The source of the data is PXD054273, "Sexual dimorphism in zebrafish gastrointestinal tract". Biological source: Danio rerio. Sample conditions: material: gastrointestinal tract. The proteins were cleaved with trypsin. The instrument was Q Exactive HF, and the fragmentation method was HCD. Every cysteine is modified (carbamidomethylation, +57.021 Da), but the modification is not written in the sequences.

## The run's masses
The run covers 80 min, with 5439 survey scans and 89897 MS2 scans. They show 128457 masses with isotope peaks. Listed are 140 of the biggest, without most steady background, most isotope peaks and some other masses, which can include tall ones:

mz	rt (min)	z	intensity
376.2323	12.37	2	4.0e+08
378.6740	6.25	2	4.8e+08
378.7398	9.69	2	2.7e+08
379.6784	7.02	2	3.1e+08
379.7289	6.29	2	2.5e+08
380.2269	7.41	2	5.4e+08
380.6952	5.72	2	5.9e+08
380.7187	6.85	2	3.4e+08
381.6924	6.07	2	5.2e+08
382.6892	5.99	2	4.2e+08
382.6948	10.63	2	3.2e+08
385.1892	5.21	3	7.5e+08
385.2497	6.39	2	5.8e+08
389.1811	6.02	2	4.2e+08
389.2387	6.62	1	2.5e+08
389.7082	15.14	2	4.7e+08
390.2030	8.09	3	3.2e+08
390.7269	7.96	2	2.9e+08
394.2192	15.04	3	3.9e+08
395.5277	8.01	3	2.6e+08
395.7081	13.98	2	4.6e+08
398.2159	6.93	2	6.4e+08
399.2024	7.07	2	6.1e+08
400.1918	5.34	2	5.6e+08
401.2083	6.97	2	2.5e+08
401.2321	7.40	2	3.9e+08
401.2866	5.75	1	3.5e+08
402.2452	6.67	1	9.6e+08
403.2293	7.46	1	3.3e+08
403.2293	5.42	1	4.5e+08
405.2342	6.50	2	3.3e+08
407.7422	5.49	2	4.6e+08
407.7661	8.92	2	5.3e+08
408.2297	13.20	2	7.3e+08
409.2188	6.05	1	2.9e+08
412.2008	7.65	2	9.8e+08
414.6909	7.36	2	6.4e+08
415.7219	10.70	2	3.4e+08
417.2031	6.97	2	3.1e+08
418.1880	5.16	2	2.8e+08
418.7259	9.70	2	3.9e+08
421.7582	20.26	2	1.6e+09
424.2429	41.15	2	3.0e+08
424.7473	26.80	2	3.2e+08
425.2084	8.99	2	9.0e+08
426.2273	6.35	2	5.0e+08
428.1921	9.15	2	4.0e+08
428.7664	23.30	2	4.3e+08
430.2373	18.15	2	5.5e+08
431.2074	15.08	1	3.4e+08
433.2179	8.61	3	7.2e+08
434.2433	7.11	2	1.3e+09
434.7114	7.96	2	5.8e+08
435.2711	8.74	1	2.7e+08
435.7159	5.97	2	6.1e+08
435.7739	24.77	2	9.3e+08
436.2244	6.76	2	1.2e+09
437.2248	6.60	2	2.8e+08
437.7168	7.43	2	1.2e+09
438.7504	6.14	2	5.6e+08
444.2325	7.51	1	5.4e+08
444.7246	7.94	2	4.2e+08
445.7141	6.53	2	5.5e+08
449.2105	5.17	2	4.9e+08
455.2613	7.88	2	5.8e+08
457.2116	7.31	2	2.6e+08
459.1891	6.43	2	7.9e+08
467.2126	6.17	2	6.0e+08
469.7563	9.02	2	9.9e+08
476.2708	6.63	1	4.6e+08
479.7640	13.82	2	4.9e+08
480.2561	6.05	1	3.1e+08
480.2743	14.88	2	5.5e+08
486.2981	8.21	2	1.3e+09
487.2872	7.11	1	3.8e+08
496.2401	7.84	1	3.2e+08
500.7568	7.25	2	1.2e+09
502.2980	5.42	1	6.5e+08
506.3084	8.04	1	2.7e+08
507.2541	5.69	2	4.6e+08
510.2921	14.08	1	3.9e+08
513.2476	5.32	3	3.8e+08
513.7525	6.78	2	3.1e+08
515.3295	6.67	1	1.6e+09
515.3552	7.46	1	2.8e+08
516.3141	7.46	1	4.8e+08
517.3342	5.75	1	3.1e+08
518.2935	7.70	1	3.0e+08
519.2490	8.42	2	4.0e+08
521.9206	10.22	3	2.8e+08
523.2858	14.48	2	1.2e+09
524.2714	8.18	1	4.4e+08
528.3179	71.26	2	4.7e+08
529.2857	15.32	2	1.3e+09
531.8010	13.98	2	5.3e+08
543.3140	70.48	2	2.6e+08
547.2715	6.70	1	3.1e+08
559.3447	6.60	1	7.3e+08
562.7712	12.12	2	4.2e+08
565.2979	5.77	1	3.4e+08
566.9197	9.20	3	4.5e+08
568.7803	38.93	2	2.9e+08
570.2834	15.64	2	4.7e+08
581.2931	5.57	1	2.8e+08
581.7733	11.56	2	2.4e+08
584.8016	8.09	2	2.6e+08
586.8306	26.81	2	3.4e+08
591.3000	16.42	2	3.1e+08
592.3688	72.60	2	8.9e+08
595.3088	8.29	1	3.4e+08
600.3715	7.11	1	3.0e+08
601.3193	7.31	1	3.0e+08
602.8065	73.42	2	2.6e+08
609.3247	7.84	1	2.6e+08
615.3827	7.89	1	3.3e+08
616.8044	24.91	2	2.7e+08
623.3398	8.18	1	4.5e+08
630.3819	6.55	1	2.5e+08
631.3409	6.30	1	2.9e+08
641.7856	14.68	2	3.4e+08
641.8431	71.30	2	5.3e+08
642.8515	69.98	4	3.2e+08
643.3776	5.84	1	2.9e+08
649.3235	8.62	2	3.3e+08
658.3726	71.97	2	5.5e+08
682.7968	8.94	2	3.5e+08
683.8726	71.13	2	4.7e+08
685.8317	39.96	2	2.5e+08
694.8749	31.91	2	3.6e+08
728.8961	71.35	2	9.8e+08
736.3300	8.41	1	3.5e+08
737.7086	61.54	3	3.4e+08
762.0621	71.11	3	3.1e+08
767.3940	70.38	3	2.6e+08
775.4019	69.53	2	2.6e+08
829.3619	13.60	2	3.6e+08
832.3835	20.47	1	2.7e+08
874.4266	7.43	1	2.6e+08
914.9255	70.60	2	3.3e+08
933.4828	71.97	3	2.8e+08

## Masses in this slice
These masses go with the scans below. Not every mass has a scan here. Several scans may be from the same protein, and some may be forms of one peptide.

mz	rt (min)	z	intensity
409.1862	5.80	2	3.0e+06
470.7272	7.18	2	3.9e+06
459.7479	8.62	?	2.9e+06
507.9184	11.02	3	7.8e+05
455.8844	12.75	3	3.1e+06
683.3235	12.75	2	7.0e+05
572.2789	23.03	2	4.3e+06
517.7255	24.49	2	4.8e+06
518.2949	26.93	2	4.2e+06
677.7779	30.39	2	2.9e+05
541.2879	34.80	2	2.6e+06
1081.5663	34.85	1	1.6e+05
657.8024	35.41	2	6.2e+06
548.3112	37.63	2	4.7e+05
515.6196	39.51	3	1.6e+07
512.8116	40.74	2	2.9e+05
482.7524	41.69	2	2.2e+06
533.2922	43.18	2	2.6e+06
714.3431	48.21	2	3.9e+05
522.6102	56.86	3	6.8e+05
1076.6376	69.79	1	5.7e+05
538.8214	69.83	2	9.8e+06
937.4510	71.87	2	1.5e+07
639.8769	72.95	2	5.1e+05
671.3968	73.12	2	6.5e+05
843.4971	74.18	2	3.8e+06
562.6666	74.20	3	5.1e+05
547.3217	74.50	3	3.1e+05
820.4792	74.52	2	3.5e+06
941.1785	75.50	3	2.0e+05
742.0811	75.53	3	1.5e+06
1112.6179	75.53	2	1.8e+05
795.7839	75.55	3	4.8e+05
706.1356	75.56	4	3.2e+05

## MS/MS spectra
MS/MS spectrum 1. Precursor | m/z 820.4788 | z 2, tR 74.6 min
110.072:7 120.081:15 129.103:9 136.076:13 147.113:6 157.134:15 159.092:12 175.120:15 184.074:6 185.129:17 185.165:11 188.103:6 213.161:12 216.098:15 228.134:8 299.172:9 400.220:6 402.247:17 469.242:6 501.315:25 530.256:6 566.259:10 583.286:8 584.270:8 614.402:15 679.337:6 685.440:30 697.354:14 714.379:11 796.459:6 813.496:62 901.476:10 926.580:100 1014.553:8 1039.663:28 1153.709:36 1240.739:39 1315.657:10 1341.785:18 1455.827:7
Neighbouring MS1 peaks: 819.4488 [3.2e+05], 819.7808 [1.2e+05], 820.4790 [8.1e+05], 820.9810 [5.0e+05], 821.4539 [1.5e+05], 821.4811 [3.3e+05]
Fragment annotation: [(175.120, "y1"), (402.247, "y3"), (501.315, "y4"), (614.402, "y5"), (685.440, "y6"), (813.496, "y7"), (926.580, "y8"), (1039.663, "y9"), (1153.709, "y10"), (1240.739, "y11"), (1341.785, "y12"), (1455.827, "y13"), (185.129, "b2"), (299.172, "b3"), (400.220, "b4"), (714.379, "b7"), (469.242, "b5-H2O"), (583.286, "b6-H2O"), (584.270, "b6-NH3"), (697.354, "b7-NH3"), (157.134, "a2"), (185.165, "IV-CO internal"), (188.103, "NT-CO internal"), (213.161, "IV internal"), (216.098, "NT internal"), (228.134, "LN internal")]
Best candidate: ALNTSNIIQAIVNLR
Posterior probability: 99%

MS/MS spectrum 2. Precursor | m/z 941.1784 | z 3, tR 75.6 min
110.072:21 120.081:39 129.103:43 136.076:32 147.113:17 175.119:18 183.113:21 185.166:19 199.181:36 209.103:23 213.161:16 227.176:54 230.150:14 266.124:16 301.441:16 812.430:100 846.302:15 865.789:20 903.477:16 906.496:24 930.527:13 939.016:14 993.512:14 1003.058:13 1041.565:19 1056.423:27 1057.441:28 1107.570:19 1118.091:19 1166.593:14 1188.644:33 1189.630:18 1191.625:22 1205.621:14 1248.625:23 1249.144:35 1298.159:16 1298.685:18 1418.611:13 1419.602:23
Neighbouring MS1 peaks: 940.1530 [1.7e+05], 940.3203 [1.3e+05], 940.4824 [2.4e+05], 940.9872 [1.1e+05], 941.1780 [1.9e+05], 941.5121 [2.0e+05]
Fragment annotation: [(812.430, "y7"), (1041.565, "y9"), (1188.644, "y10"), (1248.625, "y21^2"), (1298.159, "y22^2"), (865.789, "y22^3"), (227.176, "b2"), (1166.593, "b10"), (199.181, "a2"), (120.081, "immonium F"), (136.076, "immonium Y")]
Best candidate: ILVDFDDKGYLLQIFTKPVQDRPT
Posterior probability: 90%

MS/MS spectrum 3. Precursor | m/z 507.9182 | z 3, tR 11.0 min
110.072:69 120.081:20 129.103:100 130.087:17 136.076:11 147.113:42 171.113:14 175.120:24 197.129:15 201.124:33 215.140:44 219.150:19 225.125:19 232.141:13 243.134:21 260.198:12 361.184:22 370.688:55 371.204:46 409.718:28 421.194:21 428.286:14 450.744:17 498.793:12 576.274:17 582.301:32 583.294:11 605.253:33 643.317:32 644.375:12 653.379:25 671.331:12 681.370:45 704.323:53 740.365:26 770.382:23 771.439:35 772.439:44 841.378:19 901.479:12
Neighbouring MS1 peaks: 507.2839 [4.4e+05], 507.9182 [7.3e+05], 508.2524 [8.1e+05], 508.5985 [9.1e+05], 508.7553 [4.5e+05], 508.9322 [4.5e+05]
Fragment annotation: [(175.120, "y1"), (232.141, "y2"), (361.184, "y3"), (605.253, "y5"), (704.323, "y6"), (841.378, "y7"), (421.194, "y7^2"), (576.274, "y10^2"), (371.204, "b3"), (582.301, "b5"), (681.370, "b6"), (409.718, "b7^2"), (653.379, "a6"), (110.072, "immonium H")]
Best candidate: RVDPNVHVEDEGR
Posterior probability: 99%

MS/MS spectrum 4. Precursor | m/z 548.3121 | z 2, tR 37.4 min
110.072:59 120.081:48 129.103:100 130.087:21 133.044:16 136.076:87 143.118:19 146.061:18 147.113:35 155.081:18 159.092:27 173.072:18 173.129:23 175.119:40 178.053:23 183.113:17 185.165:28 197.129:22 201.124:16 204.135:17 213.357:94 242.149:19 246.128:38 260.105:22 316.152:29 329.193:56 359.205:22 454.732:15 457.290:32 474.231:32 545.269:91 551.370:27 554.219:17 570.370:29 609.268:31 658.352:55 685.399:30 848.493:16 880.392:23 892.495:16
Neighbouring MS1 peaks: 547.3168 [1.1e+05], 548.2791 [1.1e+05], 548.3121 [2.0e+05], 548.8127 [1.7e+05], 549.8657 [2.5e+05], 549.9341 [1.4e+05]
Fragment annotation: [(175.119, "y1"), (329.193, "y3"), (457.290, "y4"), (570.370, "y5"), (685.399, "y6"), (183.113, "a2")]
Best candidate: [Gln->pyro-Glu]-QVSLDIKPGR
Posterior probability: 99%

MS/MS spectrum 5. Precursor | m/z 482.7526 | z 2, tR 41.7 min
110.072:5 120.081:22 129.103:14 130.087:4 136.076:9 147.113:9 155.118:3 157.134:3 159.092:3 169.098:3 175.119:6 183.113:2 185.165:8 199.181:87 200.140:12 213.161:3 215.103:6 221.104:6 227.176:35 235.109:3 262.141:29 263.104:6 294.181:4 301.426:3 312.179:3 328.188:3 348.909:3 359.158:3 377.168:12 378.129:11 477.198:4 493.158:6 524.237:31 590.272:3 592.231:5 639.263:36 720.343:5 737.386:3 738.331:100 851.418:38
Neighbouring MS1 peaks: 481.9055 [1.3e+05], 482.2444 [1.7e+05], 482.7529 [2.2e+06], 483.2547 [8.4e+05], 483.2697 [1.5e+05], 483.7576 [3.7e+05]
Fragment annotation: [(147.113, "y1"), (262.141, "y2"), (377.168, "y3"), (524.237, "y4"), (639.263, "y5"), (738.331, "y6"), (851.418, "y7"), (227.176, "b2"), (129.103, "y1-H2O"), (130.087, "y1-NH3"), (359.158, "y3-H2O"), (199.181, "a2"), (185.165, "LV-CO internal"), (213.161, "LV internal"), (215.103, "VD internal"), (235.109, "DF-CO internal"), (263.104, "DF internal"), (328.188, "LVD internal"), (378.129, "DFD internal"), (477.198, "VDFD internal"), (493.158, "DFDD internal"), (120.081, "immonium F")]
Best candidate: ILVDFDDK
Posterior probability: 99%

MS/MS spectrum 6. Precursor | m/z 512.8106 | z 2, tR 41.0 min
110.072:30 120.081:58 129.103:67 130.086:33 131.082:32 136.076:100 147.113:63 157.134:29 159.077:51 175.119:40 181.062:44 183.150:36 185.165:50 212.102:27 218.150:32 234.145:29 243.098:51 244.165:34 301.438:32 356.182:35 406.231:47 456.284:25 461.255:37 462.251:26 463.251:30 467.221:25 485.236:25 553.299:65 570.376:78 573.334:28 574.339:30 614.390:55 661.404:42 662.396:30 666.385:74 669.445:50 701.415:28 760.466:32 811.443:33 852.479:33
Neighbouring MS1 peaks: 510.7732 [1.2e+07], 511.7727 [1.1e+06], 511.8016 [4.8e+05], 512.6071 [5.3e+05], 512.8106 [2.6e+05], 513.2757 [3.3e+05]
Fragment annotation: [(147.113, "y1"), (570.376, "y5"), (669.445, "y6"), (456.284, "y8^2"), (243.098, "b2"), (356.182, "b3"), (129.103, "y1-H2O"), (130.086, "y1-NH3")]
Best candidate: [Acetyl]-AELVGPLRK
Posterior probability: 99%
Another precursor seems to contribute: ASASPAAQSVLFTASK (3+), giving b2 159.077, y2 234.145, y4 406.231, b6 485.236, y5 553.299, y6 666.385, y8 852.479

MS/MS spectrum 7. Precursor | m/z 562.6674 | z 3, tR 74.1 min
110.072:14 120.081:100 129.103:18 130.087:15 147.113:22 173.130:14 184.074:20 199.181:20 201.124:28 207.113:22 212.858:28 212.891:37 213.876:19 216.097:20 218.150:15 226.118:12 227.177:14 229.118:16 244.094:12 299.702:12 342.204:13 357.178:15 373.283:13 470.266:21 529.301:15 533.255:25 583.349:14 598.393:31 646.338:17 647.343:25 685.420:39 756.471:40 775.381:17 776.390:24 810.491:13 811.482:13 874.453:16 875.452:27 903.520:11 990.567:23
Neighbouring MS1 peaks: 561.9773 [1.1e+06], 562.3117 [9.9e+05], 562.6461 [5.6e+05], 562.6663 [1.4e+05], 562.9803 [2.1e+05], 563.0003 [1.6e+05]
Fragment annotation: [(147.113, "y1"), (373.283, "y3"), (598.393, "y5"), (299.702, "y5^2"), (685.420, "y6"), (756.471, "y7"), (903.520, "y8"), (990.567, "y9"), (227.177, "b2"), (470.266, "b4"), (583.349, "b5"), (129.103, "y1-H2O"), (130.087, "y1-NH3"), (199.181, "a2"), (173.130, "LS-CO internal"), (201.124, "LS internal"), (216.097, "QD-CO internal"), (226.118, "PQ internal"), (229.118, "DL internal"), (244.094, "QD internal"), (342.204, "DLL internal"), (357.178, "LQD internal"), (120.081, "immonium F")]
Best candidate: LLQDLLSFASPQLLK
Posterior probability: 99%

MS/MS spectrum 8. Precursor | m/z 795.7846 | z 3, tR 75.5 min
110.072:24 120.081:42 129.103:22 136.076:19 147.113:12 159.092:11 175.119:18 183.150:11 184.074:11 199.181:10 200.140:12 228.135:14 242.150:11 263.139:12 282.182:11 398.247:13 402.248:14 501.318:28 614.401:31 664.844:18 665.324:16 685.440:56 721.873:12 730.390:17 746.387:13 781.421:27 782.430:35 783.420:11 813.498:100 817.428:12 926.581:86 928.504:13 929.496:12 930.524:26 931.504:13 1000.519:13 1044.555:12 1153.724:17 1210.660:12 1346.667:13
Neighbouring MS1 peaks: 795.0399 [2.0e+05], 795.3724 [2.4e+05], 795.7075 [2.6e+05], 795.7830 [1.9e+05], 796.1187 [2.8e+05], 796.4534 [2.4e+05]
Against scan 1, the neutral mass is about 745.39 Da heavier. The peaks in common include scan 1's y1, y3, y4, y5, y6, y7, y8 and y10. Shifted by that mass: that scan's b2 to 930.524 (b10 here), b3 to 1044.555 (b11 here).
Fragment annotation: [(175.119, "y1"), (402.248, "y3"), (501.318, "y4"), (614.401, "y5"), (685.440, "y6"), (813.498, "y7"), (926.581, "y8"), (1153.724, "y10"), (746.387, "b8"), (817.428, "b9"), (930.524, "b10"), (1044.555, "b11"), (1346.667, "b14"), (730.390, "b15^2"), (664.844, "b14-H2O^2"), (665.324, "b14-NH3^2"), (721.873, "b15-NH3^2"), (200.140, "VQ-CO internal"), (228.135, "VQ internal"), (242.150, "IQ internal"), (110.072, "immonium H")]
Best candidate: GGPGVQHIALNTSNIIQAIVNLR
Posterior probability: 99%

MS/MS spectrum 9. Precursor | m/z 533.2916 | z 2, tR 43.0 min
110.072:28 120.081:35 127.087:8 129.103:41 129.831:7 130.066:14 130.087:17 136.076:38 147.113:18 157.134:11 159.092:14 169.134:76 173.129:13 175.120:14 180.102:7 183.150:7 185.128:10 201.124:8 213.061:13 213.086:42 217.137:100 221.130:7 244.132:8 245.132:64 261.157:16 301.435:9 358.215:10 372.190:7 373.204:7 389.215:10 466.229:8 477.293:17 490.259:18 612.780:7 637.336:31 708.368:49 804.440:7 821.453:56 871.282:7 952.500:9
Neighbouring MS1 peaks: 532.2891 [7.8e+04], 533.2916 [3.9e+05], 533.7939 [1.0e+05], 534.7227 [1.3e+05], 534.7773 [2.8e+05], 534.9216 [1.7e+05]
Fragment annotation: [(147.113, "y1"), (261.157, "y2"), (389.215, "y3"), (490.259, "y4"), (637.336, "y5"), (708.368, "y6"), (821.453, "y7"), (952.500, "y8"), (245.132, "b2"), (358.215, "b3"), (129.103, "y1-H2O"), (130.087, "y1-NH3"), (244.132, "y2-NH3"), (372.190, "y3-NH3"), (804.440, "y7-NH3"), (217.137, "a2"), (157.134, "IA-CO internal"), (185.128, "IA internal"), (120.081, "immonium F")]
Best candidate: LMIAFTQNK
Posterior probability: 99%

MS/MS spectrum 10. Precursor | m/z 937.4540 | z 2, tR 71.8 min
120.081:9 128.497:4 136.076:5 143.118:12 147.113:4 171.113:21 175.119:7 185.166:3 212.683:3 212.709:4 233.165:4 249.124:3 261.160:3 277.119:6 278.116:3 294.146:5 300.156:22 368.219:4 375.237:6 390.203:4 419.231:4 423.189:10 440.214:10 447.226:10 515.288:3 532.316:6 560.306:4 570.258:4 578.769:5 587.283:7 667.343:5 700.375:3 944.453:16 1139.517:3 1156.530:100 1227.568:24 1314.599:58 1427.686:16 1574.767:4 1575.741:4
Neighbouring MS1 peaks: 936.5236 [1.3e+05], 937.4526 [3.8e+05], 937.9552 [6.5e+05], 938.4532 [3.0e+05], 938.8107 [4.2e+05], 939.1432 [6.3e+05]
Fragment annotation: [(175.119, "y1"), (375.237, "y3"), (667.343, "y5"), (944.453, "y7"), (1156.530, "y9"), (578.769, "y9^2"), (1227.568, "y10"), (1314.599, "y11"), (1427.686, "y12"), (1574.767, "y13"), (171.113, "b2"), (300.156, "b3"), (447.226, "b4"), (560.306, "b5"), (570.258, "y9-NH3^2"), (700.375, "b7-H2O"), (143.118, "a2"), (419.231, "a4"), (532.316, "a5"), (233.165, "FL-CO internal"), (249.124, "EF-CO internal"), (261.160, "FL internal"), (277.119, "EF internal"), (278.116, "NY internal"), (390.203, "LEF internal"), (120.081, "immonium F"), (136.076, "immonium Y")]
Best candidate: GLEFLSAPDNYYESLR
Posterior probability: 99%

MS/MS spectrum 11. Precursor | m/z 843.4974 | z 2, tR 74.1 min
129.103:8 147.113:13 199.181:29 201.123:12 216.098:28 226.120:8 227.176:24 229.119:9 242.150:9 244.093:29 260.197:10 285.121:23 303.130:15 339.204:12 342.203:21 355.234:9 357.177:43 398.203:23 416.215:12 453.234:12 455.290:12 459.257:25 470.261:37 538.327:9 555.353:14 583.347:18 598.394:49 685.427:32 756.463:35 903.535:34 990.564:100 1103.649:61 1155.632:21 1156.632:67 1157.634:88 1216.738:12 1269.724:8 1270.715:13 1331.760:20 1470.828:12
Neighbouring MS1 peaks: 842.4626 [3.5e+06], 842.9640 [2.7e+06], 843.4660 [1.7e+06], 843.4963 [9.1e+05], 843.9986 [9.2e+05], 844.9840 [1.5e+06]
The same neutral mass as scan 7, in a different charge state and at about the same time. Shared peaks include that scan's b4, b5, y1, y5, y6, y7, y8 and y9.
Fragment annotation: [(147.113, "y1"), (260.197, "y2"), (598.394, "y5"), (685.427, "y6"), (756.463, "y7"), (903.535, "y8"), (990.564, "y9"), (1103.649, "y10"), (1216.738, "y11"), (1331.760, "y12"), (227.176, "b2"), (355.234, "b3"), (470.261, "b4"), (583.347, "b5"), (129.103, "y1-H2O"), (453.234, "b4-NH3"), (199.181, "a2"), (555.353, "a5"), (201.123, "LS internal"), (216.098, "QD-CO internal"), (226.120, "PQ internal"), (229.119, "DL internal"), (242.150, "LQ internal"), (244.093, "QD internal"), (339.204, "PQL internal"), (342.203, "DLL internal"), (357.177, "LQD internal")]
Best candidate: LLQDLLSFASPQLLK
Posterior probability: 99%

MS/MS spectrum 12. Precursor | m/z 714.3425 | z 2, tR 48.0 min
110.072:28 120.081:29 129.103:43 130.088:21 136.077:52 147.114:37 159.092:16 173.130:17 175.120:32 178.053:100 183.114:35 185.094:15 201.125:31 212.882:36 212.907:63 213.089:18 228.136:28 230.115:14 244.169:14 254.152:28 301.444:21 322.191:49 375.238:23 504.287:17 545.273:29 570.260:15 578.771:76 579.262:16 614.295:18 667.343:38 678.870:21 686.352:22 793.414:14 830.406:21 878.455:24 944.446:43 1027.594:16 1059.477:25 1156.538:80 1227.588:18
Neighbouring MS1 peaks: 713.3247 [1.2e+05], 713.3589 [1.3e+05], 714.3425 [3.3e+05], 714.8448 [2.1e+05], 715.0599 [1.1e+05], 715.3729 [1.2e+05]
Relative to scan 10, the neutral mass is about 446.22 Da lighter. The peaks in common include that scan's y1, y3, y5, y7, y9, y9^2 and y10.
Fragment annotation: [(175.120, "y1"), (375.238, "y3"), (504.287, "y4"), (667.343, "y5"), (830.406, "y6"), (944.446, "y7"), (1059.477, "y8"), (1156.538, "y9"), (578.771, "y9^2"), (1227.588, "y10"), (614.295, "y10^2"), (201.125, "b2"), (570.260, "y9-NH3^2"), (183.114, "b2-H2O"), (254.152, "b3-H2O"), (173.130, "a2"), (244.169, "a3"), (185.094, "PD-CO internal"), (213.089, "PD internal"), (136.077, "immonium Y")]
Best candidate: LSAPDNYYESLR
Posterior probability: 99%

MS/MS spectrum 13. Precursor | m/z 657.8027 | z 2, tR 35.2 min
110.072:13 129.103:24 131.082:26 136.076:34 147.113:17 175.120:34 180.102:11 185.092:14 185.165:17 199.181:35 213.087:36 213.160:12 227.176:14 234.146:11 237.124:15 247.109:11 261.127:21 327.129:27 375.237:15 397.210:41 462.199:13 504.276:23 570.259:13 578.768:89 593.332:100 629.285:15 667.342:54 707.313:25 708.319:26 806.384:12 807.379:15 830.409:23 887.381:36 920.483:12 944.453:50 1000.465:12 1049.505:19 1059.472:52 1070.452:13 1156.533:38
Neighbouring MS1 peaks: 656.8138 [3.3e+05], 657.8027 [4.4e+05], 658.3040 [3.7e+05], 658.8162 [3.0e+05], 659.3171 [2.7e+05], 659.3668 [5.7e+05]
Compared with scan 12, this peptide measures about 113.08 Da lighter. Recurring here: that scan's y3, y4, y5, y6, y7, y8, y9 and y9^2.
Fragment annotation: [(175.120, "y1"), (375.237, "y3"), (504.276, "y4"), (667.342, "y5"), (830.409, "y6"), (944.453, "y7"), (1059.472, "y8"), (1156.533, "y9"), (578.768, "y9^2"), (570.259, "y9-NH3^2"), (131.082, "a2"), (185.092, "PD-CO internal"), (213.087, "PD internal"), (327.129, "PDN internal"), (136.076, "immonium Y")]
Best candidate: SAPDNYYESLR
Posterior probability: 99%

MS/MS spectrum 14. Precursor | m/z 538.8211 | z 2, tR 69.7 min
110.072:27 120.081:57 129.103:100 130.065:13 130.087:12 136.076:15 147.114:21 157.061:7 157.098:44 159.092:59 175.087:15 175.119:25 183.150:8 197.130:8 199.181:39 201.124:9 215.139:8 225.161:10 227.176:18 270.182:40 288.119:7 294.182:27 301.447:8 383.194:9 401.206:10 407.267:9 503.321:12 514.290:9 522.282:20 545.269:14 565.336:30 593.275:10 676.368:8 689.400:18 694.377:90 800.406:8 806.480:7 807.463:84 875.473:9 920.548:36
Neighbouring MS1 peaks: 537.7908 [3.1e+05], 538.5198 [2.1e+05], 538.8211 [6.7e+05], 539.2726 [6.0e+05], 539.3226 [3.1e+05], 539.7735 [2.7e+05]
Fragment annotation: [(147.114, "y1"), (294.182, "y2"), (407.267, "y3"), (565.336, "y5"), (694.377, "y6"), (807.463, "y7"), (920.548, "y8"), (157.098, "b2"), (270.182, "b3"), (130.087, "y1-NH3"), (676.368, "y6-H2O"), (129.103, "a2"), (199.181, "LL-CO internal"), (227.176, "LL internal"), (288.119, "ESA internal"), (401.206, "LESA internal"), (120.081, "immonium F")]
Best candidate: GVLLESALFK
Posterior probability: 99%

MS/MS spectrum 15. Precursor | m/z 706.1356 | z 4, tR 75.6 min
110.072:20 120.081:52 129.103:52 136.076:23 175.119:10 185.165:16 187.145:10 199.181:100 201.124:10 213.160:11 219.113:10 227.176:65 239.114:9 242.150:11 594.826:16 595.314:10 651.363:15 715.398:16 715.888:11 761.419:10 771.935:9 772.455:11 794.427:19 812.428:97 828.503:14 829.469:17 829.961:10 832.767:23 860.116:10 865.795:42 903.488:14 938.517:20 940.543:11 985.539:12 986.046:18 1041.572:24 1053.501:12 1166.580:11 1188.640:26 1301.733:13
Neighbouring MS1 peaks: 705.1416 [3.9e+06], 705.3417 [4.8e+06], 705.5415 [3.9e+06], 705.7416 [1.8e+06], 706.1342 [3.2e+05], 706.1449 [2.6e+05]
The same neutral mass as scan 2, at another charge and at about the same time. Shared peaks include that scan's b2, b10, y7, y9, y10 and y22^3.
Fragment annotation: [(812.428, "y7"), (1041.572, "y9"), (1188.640, "y10"), (594.826, "y10^2"), (1301.733, "y11"), (651.363, "y11^2"), (715.398, "y12^2"), (771.935, "y13^2"), (938.517, "y16^2"), (794.427, "y20^3"), (832.767, "y21^3"), (865.795, "y22^3"), (903.488, "y23^3"), (227.176, "b2"), (1166.580, "b10"), (199.181, "a2"), (185.165, "LV-CO internal"), (213.160, "LV internal"), (242.150, "LQ internal"), (120.081, "immonium F"), (136.076, "immonium Y")]
Best candidate: ILVDFDDKGYLLQIFTKPVQDRPT
Posterior probability: 99%

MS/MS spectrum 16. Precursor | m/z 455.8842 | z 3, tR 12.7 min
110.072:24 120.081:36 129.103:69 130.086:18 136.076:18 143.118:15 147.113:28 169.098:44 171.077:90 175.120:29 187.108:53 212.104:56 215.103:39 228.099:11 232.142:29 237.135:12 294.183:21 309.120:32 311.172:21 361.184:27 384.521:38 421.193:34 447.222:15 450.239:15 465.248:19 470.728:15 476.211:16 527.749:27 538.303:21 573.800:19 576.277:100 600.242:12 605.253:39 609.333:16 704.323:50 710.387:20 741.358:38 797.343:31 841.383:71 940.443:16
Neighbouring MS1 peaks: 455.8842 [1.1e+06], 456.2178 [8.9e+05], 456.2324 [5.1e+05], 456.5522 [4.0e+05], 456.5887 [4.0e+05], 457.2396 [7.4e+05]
Against scan 3, the neutral mass is about 156.10 Da lighter. Shared peaks include scan 3's y1, y2, y3, y5, y6, y7, y7^2 and y10^2. Shifted by that mass: scan 3's b3 to 215.103 (b2 here).
Fragment annotation: [(175.120, "y1"), (232.142, "y2"), (361.184, "y3"), (476.211, "y4"), (605.253, "y5"), (704.323, "y6"), (841.383, "y7"), (421.193, "y7^2"), (940.443, "y8"), (470.728, "y8^2"), (527.749, "y9^2"), (576.277, "y10^2"), (384.521, "y10^3"), (215.103, "b2"), (187.108, "a2"), (212.104, "PN internal"), (237.135, "VH internal"), (311.172, "PNV internal"), (465.248, "VHVE internal"), (110.072, "immonium H")]
Best candidate: VDPNVHVEDEGR
Posterior probability: 99%

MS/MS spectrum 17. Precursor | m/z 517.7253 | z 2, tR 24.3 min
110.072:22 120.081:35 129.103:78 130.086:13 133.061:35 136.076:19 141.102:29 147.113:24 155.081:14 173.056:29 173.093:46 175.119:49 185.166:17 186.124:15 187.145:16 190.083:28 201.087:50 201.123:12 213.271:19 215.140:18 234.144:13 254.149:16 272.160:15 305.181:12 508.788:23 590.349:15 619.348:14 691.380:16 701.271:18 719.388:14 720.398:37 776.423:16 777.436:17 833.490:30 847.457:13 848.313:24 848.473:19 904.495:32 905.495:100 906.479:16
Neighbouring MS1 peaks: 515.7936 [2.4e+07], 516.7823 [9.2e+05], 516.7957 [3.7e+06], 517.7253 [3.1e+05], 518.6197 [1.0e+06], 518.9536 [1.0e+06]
Fragment annotation: [(133.061, "y1"), (190.083, "y2"), (173.056, "y2-NH3"), (110.072, "immonium H"), (120.081, "immonium F")]
Best candidate: NNHFGFGAGN
Posterior probability: 40%

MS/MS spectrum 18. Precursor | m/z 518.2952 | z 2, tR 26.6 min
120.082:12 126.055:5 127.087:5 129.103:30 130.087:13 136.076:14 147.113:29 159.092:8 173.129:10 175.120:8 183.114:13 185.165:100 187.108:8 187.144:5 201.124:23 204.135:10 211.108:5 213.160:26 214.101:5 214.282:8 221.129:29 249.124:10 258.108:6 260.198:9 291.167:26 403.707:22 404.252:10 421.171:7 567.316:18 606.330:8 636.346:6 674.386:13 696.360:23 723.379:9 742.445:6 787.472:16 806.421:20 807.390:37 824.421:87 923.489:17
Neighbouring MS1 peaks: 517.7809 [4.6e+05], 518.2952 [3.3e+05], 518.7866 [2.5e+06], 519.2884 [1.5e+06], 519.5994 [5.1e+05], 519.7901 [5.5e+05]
Fragment annotation: [(147.113, "y1"), (260.198, "y2"), (674.386, "y6"), (787.472, "y7"), (249.124, "b2"), (129.103, "y1-H2O"), (130.087, "y1-NH3"), (221.129, "a2"), (120.082, "immonium F")]
Best candidate: TFITQQGIK
Posterior probability: 98%

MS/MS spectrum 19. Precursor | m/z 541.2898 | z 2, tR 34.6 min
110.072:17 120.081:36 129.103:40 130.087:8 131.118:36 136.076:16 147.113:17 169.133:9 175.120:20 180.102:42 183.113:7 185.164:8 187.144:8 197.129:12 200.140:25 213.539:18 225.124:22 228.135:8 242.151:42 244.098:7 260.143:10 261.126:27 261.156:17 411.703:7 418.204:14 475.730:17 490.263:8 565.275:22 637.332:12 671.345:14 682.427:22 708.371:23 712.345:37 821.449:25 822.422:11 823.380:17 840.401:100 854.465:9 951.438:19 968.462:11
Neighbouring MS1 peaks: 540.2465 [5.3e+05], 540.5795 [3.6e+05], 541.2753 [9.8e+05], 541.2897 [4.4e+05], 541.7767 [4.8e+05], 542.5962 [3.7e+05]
Compared with scan 9, the neutral mass is about 16.00 Da heavier. Recurring here: scan 9's y1, y2, y4, y5, y6 and y7. Shifted by that mass: scan 9's b2 to 261.126.
Fragment annotation: [(147.113, "y1"), (261.156, "y2"), (490.263, "y4"), (637.332, "y5"), (708.371, "y6"), (821.449, "y7"), (261.126, "b2"), (129.103, "y1-H2O"), (130.087, "y1-NH3"), (197.129, "b2-CH4SO"), (120.081, "immonium F")]
Best candidate: LM[Oxidation]IAFTQNK
Posterior probability: 99%

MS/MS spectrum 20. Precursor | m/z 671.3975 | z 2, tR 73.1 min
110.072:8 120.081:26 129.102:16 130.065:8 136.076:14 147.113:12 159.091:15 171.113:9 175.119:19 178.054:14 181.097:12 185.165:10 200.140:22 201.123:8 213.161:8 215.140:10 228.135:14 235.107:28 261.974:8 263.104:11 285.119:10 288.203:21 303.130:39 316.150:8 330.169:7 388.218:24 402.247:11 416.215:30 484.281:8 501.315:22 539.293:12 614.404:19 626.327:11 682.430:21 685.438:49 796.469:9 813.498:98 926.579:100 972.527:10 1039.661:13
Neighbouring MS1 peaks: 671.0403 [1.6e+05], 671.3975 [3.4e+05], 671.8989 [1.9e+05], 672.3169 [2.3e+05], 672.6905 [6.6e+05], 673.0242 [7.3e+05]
Against scan 1, the neutral mass is about 298.16 Da lighter. Recurring here: scan 1's y1, y3, y4, y5, y6, y7, y8 and y9. Shifted by that mass: that scan's b7 to 416.215 (b4 here).
Fragment annotation: [(175.119, "y1"), (288.203, "y2"), (402.247, "y3"), (501.315, "y4"), (614.404, "y5"), (685.438, "y6"), (813.498, "y7"), (926.579, "y8"), (1039.661, "y9"), (303.130, "b3"), (416.215, "b4"), (796.469, "y7-NH3"), (285.119, "b3-H2O"), (388.218, "a4"), (185.165, "IV-CO internal"), (200.140, "NI-CO internal"), (213.161, "IV internal"), (228.135, "NI internal")]
Best candidate: TSNIIQAIVNLR
Posterior probability: 99%

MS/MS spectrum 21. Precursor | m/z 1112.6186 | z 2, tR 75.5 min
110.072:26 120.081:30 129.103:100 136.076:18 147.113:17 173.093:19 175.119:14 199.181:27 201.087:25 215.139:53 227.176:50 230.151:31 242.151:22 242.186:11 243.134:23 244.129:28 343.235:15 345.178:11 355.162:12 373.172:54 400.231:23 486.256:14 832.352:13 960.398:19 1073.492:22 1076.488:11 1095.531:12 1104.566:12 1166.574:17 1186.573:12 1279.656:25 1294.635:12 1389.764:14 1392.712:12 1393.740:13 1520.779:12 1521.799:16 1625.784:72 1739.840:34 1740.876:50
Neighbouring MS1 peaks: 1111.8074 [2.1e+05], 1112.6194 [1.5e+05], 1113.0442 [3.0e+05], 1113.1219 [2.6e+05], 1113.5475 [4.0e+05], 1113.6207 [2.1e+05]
Relative to scan 15, this peptide measures about 597.29 Da lighter. Recurring here: scan 15's b2 and b10. Moved by the same mass: scan 15's y7 to 215.139 (y2 here).
Fragment annotation: [(215.139, "y2"), (343.235, "y3"), (227.176, "b2"), (1166.574, "b10"), (1279.656, "b11"), (199.181, "a2"), (120.081, "immonium F"), (136.076, "immonium Y")]
Best candidate: ILVDFDDKGYLLQIFTKPV
Posterior probability: 90%

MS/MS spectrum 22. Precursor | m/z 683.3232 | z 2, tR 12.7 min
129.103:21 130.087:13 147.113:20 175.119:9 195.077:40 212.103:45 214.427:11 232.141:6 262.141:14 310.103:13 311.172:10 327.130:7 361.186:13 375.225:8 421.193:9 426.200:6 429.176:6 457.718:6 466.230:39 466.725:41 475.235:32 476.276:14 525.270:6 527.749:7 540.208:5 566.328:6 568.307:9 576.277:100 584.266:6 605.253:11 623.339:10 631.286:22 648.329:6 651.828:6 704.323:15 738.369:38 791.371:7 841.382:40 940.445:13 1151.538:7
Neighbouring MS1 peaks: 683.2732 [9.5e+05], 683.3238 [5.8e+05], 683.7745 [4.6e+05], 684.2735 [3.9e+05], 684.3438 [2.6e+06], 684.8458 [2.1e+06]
Same neutral mass as scan 16, in a different charge state and at about the same time. Shared peaks include scan 16's y3, y5, y6, y7, y7^2, y8, y9^2 and y10^2.
Fragment annotation: [(175.119, "y1"), (232.141, "y2"), (361.186, "y3"), (605.253, "y5"), (704.323, "y6"), (841.382, "y7"), (421.193, "y7^2"), (940.445, "y8"), (527.749, "y9^2"), (1151.538, "y10"), (576.277, "y10^2"), (426.200, "b4"), (525.270, "b5"), (311.172, "PNV internal"), (327.130, "DPN internal")]
Best candidate: VDPNVHVEDEGR
Posterior probability: 99%

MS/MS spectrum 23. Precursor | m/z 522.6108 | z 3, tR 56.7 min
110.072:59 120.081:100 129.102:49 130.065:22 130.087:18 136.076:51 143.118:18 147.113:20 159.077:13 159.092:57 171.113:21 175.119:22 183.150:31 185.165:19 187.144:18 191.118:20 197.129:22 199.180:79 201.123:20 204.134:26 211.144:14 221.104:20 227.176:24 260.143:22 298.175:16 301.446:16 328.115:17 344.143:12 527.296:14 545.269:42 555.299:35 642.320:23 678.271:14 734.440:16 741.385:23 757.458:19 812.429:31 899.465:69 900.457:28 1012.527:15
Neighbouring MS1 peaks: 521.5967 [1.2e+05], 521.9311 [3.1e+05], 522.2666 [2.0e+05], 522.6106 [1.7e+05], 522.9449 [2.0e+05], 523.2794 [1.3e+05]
Fragment annotation: [(147.113, "y1"), (204.134, "y2"), (527.296, "y5"), (642.320, "y6"), (741.385, "y7"), (812.429, "y8"), (899.465, "y9"), (1012.527, "y10"), (555.299, "y11^2"), (227.176, "b2"), (129.102, "y1-H2O"), (130.087, "y1-NH3"), (199.180, "a2"), (298.175, "PLS internal"), (328.115, "DDP internal"), (344.143, "LDD internal"), (110.072, "immonium H")]
Best candidate: LLDDPLSAVDSHVGK
Posterior probability: 99%

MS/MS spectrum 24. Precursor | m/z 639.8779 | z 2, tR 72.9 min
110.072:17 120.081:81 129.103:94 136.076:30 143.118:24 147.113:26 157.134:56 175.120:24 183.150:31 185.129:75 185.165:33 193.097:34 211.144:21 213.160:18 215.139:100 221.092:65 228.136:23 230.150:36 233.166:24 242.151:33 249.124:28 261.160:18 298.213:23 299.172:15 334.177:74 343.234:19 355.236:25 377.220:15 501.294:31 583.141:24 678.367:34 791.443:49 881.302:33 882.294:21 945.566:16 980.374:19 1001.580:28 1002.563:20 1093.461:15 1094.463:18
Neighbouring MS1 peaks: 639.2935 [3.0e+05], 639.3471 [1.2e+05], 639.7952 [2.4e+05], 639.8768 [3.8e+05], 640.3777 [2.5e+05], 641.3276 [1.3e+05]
Fragment annotation: [(215.139, "y2"), (343.234, "y3"), (221.092, "b2"), (334.177, "b3"), (193.097, "a2"), (355.236, "LLQ internal"), (377.220, "FTK internal"), (120.081, "immonium F"), (136.076, "immonium Y")]
Best candidate: GYLLQIFTKPV
Posterior probability: 45%

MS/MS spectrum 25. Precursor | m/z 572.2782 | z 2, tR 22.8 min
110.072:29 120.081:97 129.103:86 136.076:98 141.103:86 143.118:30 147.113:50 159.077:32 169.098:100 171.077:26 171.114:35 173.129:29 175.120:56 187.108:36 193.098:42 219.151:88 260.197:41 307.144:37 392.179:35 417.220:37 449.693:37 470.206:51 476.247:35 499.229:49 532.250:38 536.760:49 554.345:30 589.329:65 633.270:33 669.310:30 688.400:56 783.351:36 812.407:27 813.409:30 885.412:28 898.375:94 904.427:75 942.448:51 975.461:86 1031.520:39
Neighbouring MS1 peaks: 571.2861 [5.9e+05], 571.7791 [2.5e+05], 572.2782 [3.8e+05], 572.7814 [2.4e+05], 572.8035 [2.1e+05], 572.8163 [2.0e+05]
Fragment annotation: [(147.113, "y1"), (307.144, "y2"), (470.206, "y3"), (633.270, "y4"), (904.427, "y7"), (975.461, "y8"), (536.760, "y9^2"), (169.098, "b2"), (129.103, "y1-H2O"), (141.103, "a2"), (136.076, "immonium Y")]
Best candidate: APASALYYCK
Posterior probability: 99%

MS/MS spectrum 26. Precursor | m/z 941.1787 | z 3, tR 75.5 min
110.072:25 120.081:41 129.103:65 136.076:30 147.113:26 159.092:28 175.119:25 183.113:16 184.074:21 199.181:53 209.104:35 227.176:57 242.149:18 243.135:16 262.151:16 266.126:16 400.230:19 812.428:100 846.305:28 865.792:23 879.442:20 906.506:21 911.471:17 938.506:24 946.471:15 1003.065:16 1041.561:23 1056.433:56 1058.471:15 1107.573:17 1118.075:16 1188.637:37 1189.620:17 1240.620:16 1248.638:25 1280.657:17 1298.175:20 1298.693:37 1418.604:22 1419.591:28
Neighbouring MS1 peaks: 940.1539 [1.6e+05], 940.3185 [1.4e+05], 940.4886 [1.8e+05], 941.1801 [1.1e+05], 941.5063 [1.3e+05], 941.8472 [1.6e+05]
Same precursor as scan 2 and at about the same time. Shared peaks include that scan's b2, y7, y9, y10, y21^2 and y22^2.
Fragment annotation: [(812.428, "y7"), (1041.561, "y9"), (1188.637, "y10"), (938.506, "y16^2"), (1248.638, "y21^2"), (1298.175, "y22^2"), (227.176, "b2"), (946.471, "b8"), (199.181, "a2"), (120.081, "immonium F"), (136.076, "immonium Y")]
Best candidate: ILVDFDDKGYLLQIFTKPVQDRPT
Posterior probability: 90%

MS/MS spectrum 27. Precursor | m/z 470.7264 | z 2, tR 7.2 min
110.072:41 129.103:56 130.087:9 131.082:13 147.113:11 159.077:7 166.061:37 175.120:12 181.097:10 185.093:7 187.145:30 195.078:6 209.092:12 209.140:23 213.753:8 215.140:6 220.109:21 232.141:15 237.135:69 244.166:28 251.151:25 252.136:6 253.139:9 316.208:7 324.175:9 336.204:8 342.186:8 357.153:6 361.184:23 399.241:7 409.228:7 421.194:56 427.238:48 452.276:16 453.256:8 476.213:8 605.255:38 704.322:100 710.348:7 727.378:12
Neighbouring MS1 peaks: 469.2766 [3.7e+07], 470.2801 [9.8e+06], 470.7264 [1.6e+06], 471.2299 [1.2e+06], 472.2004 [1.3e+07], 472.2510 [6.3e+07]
Relative to scan 16, this peptide measures about 425.19 Da lighter. Recurring here: scan 16's y1, y2, y3, y4, y5, y6 and y7^2.
Fragment annotation: [(175.120, "y1"), (232.141, "y2"), (361.184, "y3"), (476.213, "y4"), (605.255, "y5"), (704.322, "y6"), (421.194, "y7^2"), (237.135, "b2"), (336.204, "b3"), (209.140, "a2"), (110.072, "immonium H")]
Best candidate: VHVEDEGR
Posterior probability: 99%

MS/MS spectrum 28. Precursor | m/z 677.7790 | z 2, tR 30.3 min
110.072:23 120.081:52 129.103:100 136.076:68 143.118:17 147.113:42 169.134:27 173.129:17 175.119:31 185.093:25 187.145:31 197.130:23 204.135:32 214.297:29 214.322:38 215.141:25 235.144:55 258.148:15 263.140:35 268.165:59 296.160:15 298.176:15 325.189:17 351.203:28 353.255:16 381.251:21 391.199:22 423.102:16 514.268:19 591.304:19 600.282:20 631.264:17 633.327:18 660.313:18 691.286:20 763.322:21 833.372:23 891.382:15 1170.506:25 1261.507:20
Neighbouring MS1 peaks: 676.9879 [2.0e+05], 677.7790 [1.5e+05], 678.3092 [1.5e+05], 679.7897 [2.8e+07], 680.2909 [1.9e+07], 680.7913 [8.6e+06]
Fragment annotation: [(147.113, "y1"), (204.135, "y2"), (351.203, "y3"), (514.268, "y4"), (423.102, "b3"), (129.103, "y1-H2O"), (120.081, "immonium F"), (136.076, "immonium Y")]
Best candidate: M[Oxidation]CDVM[Oxidation]TAYFGK
Posterior probability: 99%

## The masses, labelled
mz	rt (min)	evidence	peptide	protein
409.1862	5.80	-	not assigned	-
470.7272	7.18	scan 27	VHVEDEGR	lman2lb
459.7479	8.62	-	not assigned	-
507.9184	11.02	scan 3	RVDPNVHVEDEGR	lman2lb
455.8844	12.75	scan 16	VDPNVHVEDEGR	lman2lb
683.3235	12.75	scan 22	VDPNVHVEDEGR	lman2lb
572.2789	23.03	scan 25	APASALYYCK	abcc2
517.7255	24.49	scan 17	NNHFGFGAGN (only a guess)	hpd, if the peptide is right
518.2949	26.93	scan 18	TFITQQGIK	ap2m1b (or a close relative)
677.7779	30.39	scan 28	M[Oxidation]CDVM[Oxidation]TAYFGK	ap2m1b (or a close relative)
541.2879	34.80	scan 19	LM[Oxidation]IAFTQNK	abcc2
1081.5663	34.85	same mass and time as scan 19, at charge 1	LM[Oxidation]IAFTQNK	abcc2
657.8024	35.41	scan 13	SAPDNYYESLR	hpd
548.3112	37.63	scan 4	[Gln->pyro-Glu]-QVSLDIKPGR	abcc2
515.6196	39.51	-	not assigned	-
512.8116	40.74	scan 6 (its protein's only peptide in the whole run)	[Acetyl]-AELVGPLRK	uba2 (rests on one peptide)
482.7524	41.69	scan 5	ILVDFDDK	hpd
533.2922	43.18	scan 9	LMIAFTQNK	abcc2
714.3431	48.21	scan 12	LSAPDNYYESLR	hpd
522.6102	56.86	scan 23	LLDDPLSAVDSHVGK	abcc2
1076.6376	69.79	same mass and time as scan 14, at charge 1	GVLLESALFK	abcc2
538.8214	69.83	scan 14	GVLLESALFK	abcc2
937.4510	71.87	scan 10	GLEFLSAPDNYYESLR	hpd
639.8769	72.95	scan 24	GYLLQIFTKPV (only a guess)	hpd, if the peptide is right
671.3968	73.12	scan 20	TSNIIQAIVNLR	hpd
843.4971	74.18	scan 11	LLQDLLSFASPQLLK	abcc2
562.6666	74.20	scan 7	LLQDLLSFASPQLLK	abcc2
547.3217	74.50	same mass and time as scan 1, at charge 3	ALNTSNIIQAIVNLR	hpd
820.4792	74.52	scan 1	ALNTSNIIQAIVNLR	hpd
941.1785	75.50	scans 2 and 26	ILVDFDDKGYLLQIFTKPVQDRPT	hpd
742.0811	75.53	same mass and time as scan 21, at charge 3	ILVDFDDKGYLLQIFTKPV	hpd
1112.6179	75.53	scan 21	ILVDFDDKGYLLQIFTKPV	hpd
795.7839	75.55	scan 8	GGPGVQHIALNTSNIIQAIVNLR	hpd
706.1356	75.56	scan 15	ILVDFDDKGYLLQIFTKPVQDRPT	hpd

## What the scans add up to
- Scans 1, 2, 5, 8, 10, 12, 13, 15, 20, 21 and 26: 9 peptides of 4-hydroxyphenylpyruvate dioxygenase (hpd, Q6TGZ5). These scans cover residues 261-283, 286-301 and 323-346 of its 397 residues. Scans 17 and 24 may belong here too.
- Scans 3, 16, 22 and 27: 3 peptides of Lectin, mannose-binding 2-like b (lman2lb, Q08C89). These scans cover residues 303-315 of its 354 residues.
- Scans 4, 7, 9, 11, 14, 19, 23 and 25: 6 peptides of ATP-binding cassette sub-family C member 2 isoform X1 (abcc2, A0AC58H0M3). These scans cover residues 61-70, 339-372, 675-684 and 802-816 of its 1566 residues.
- Scans 18 and 28: 2 peptides of AP-2 complex subunit mu-B (ap2m1b, Q7ZW98). These scans cover residues 85-95 and 131-139 of its 436 residues. Each could also come from a close relative.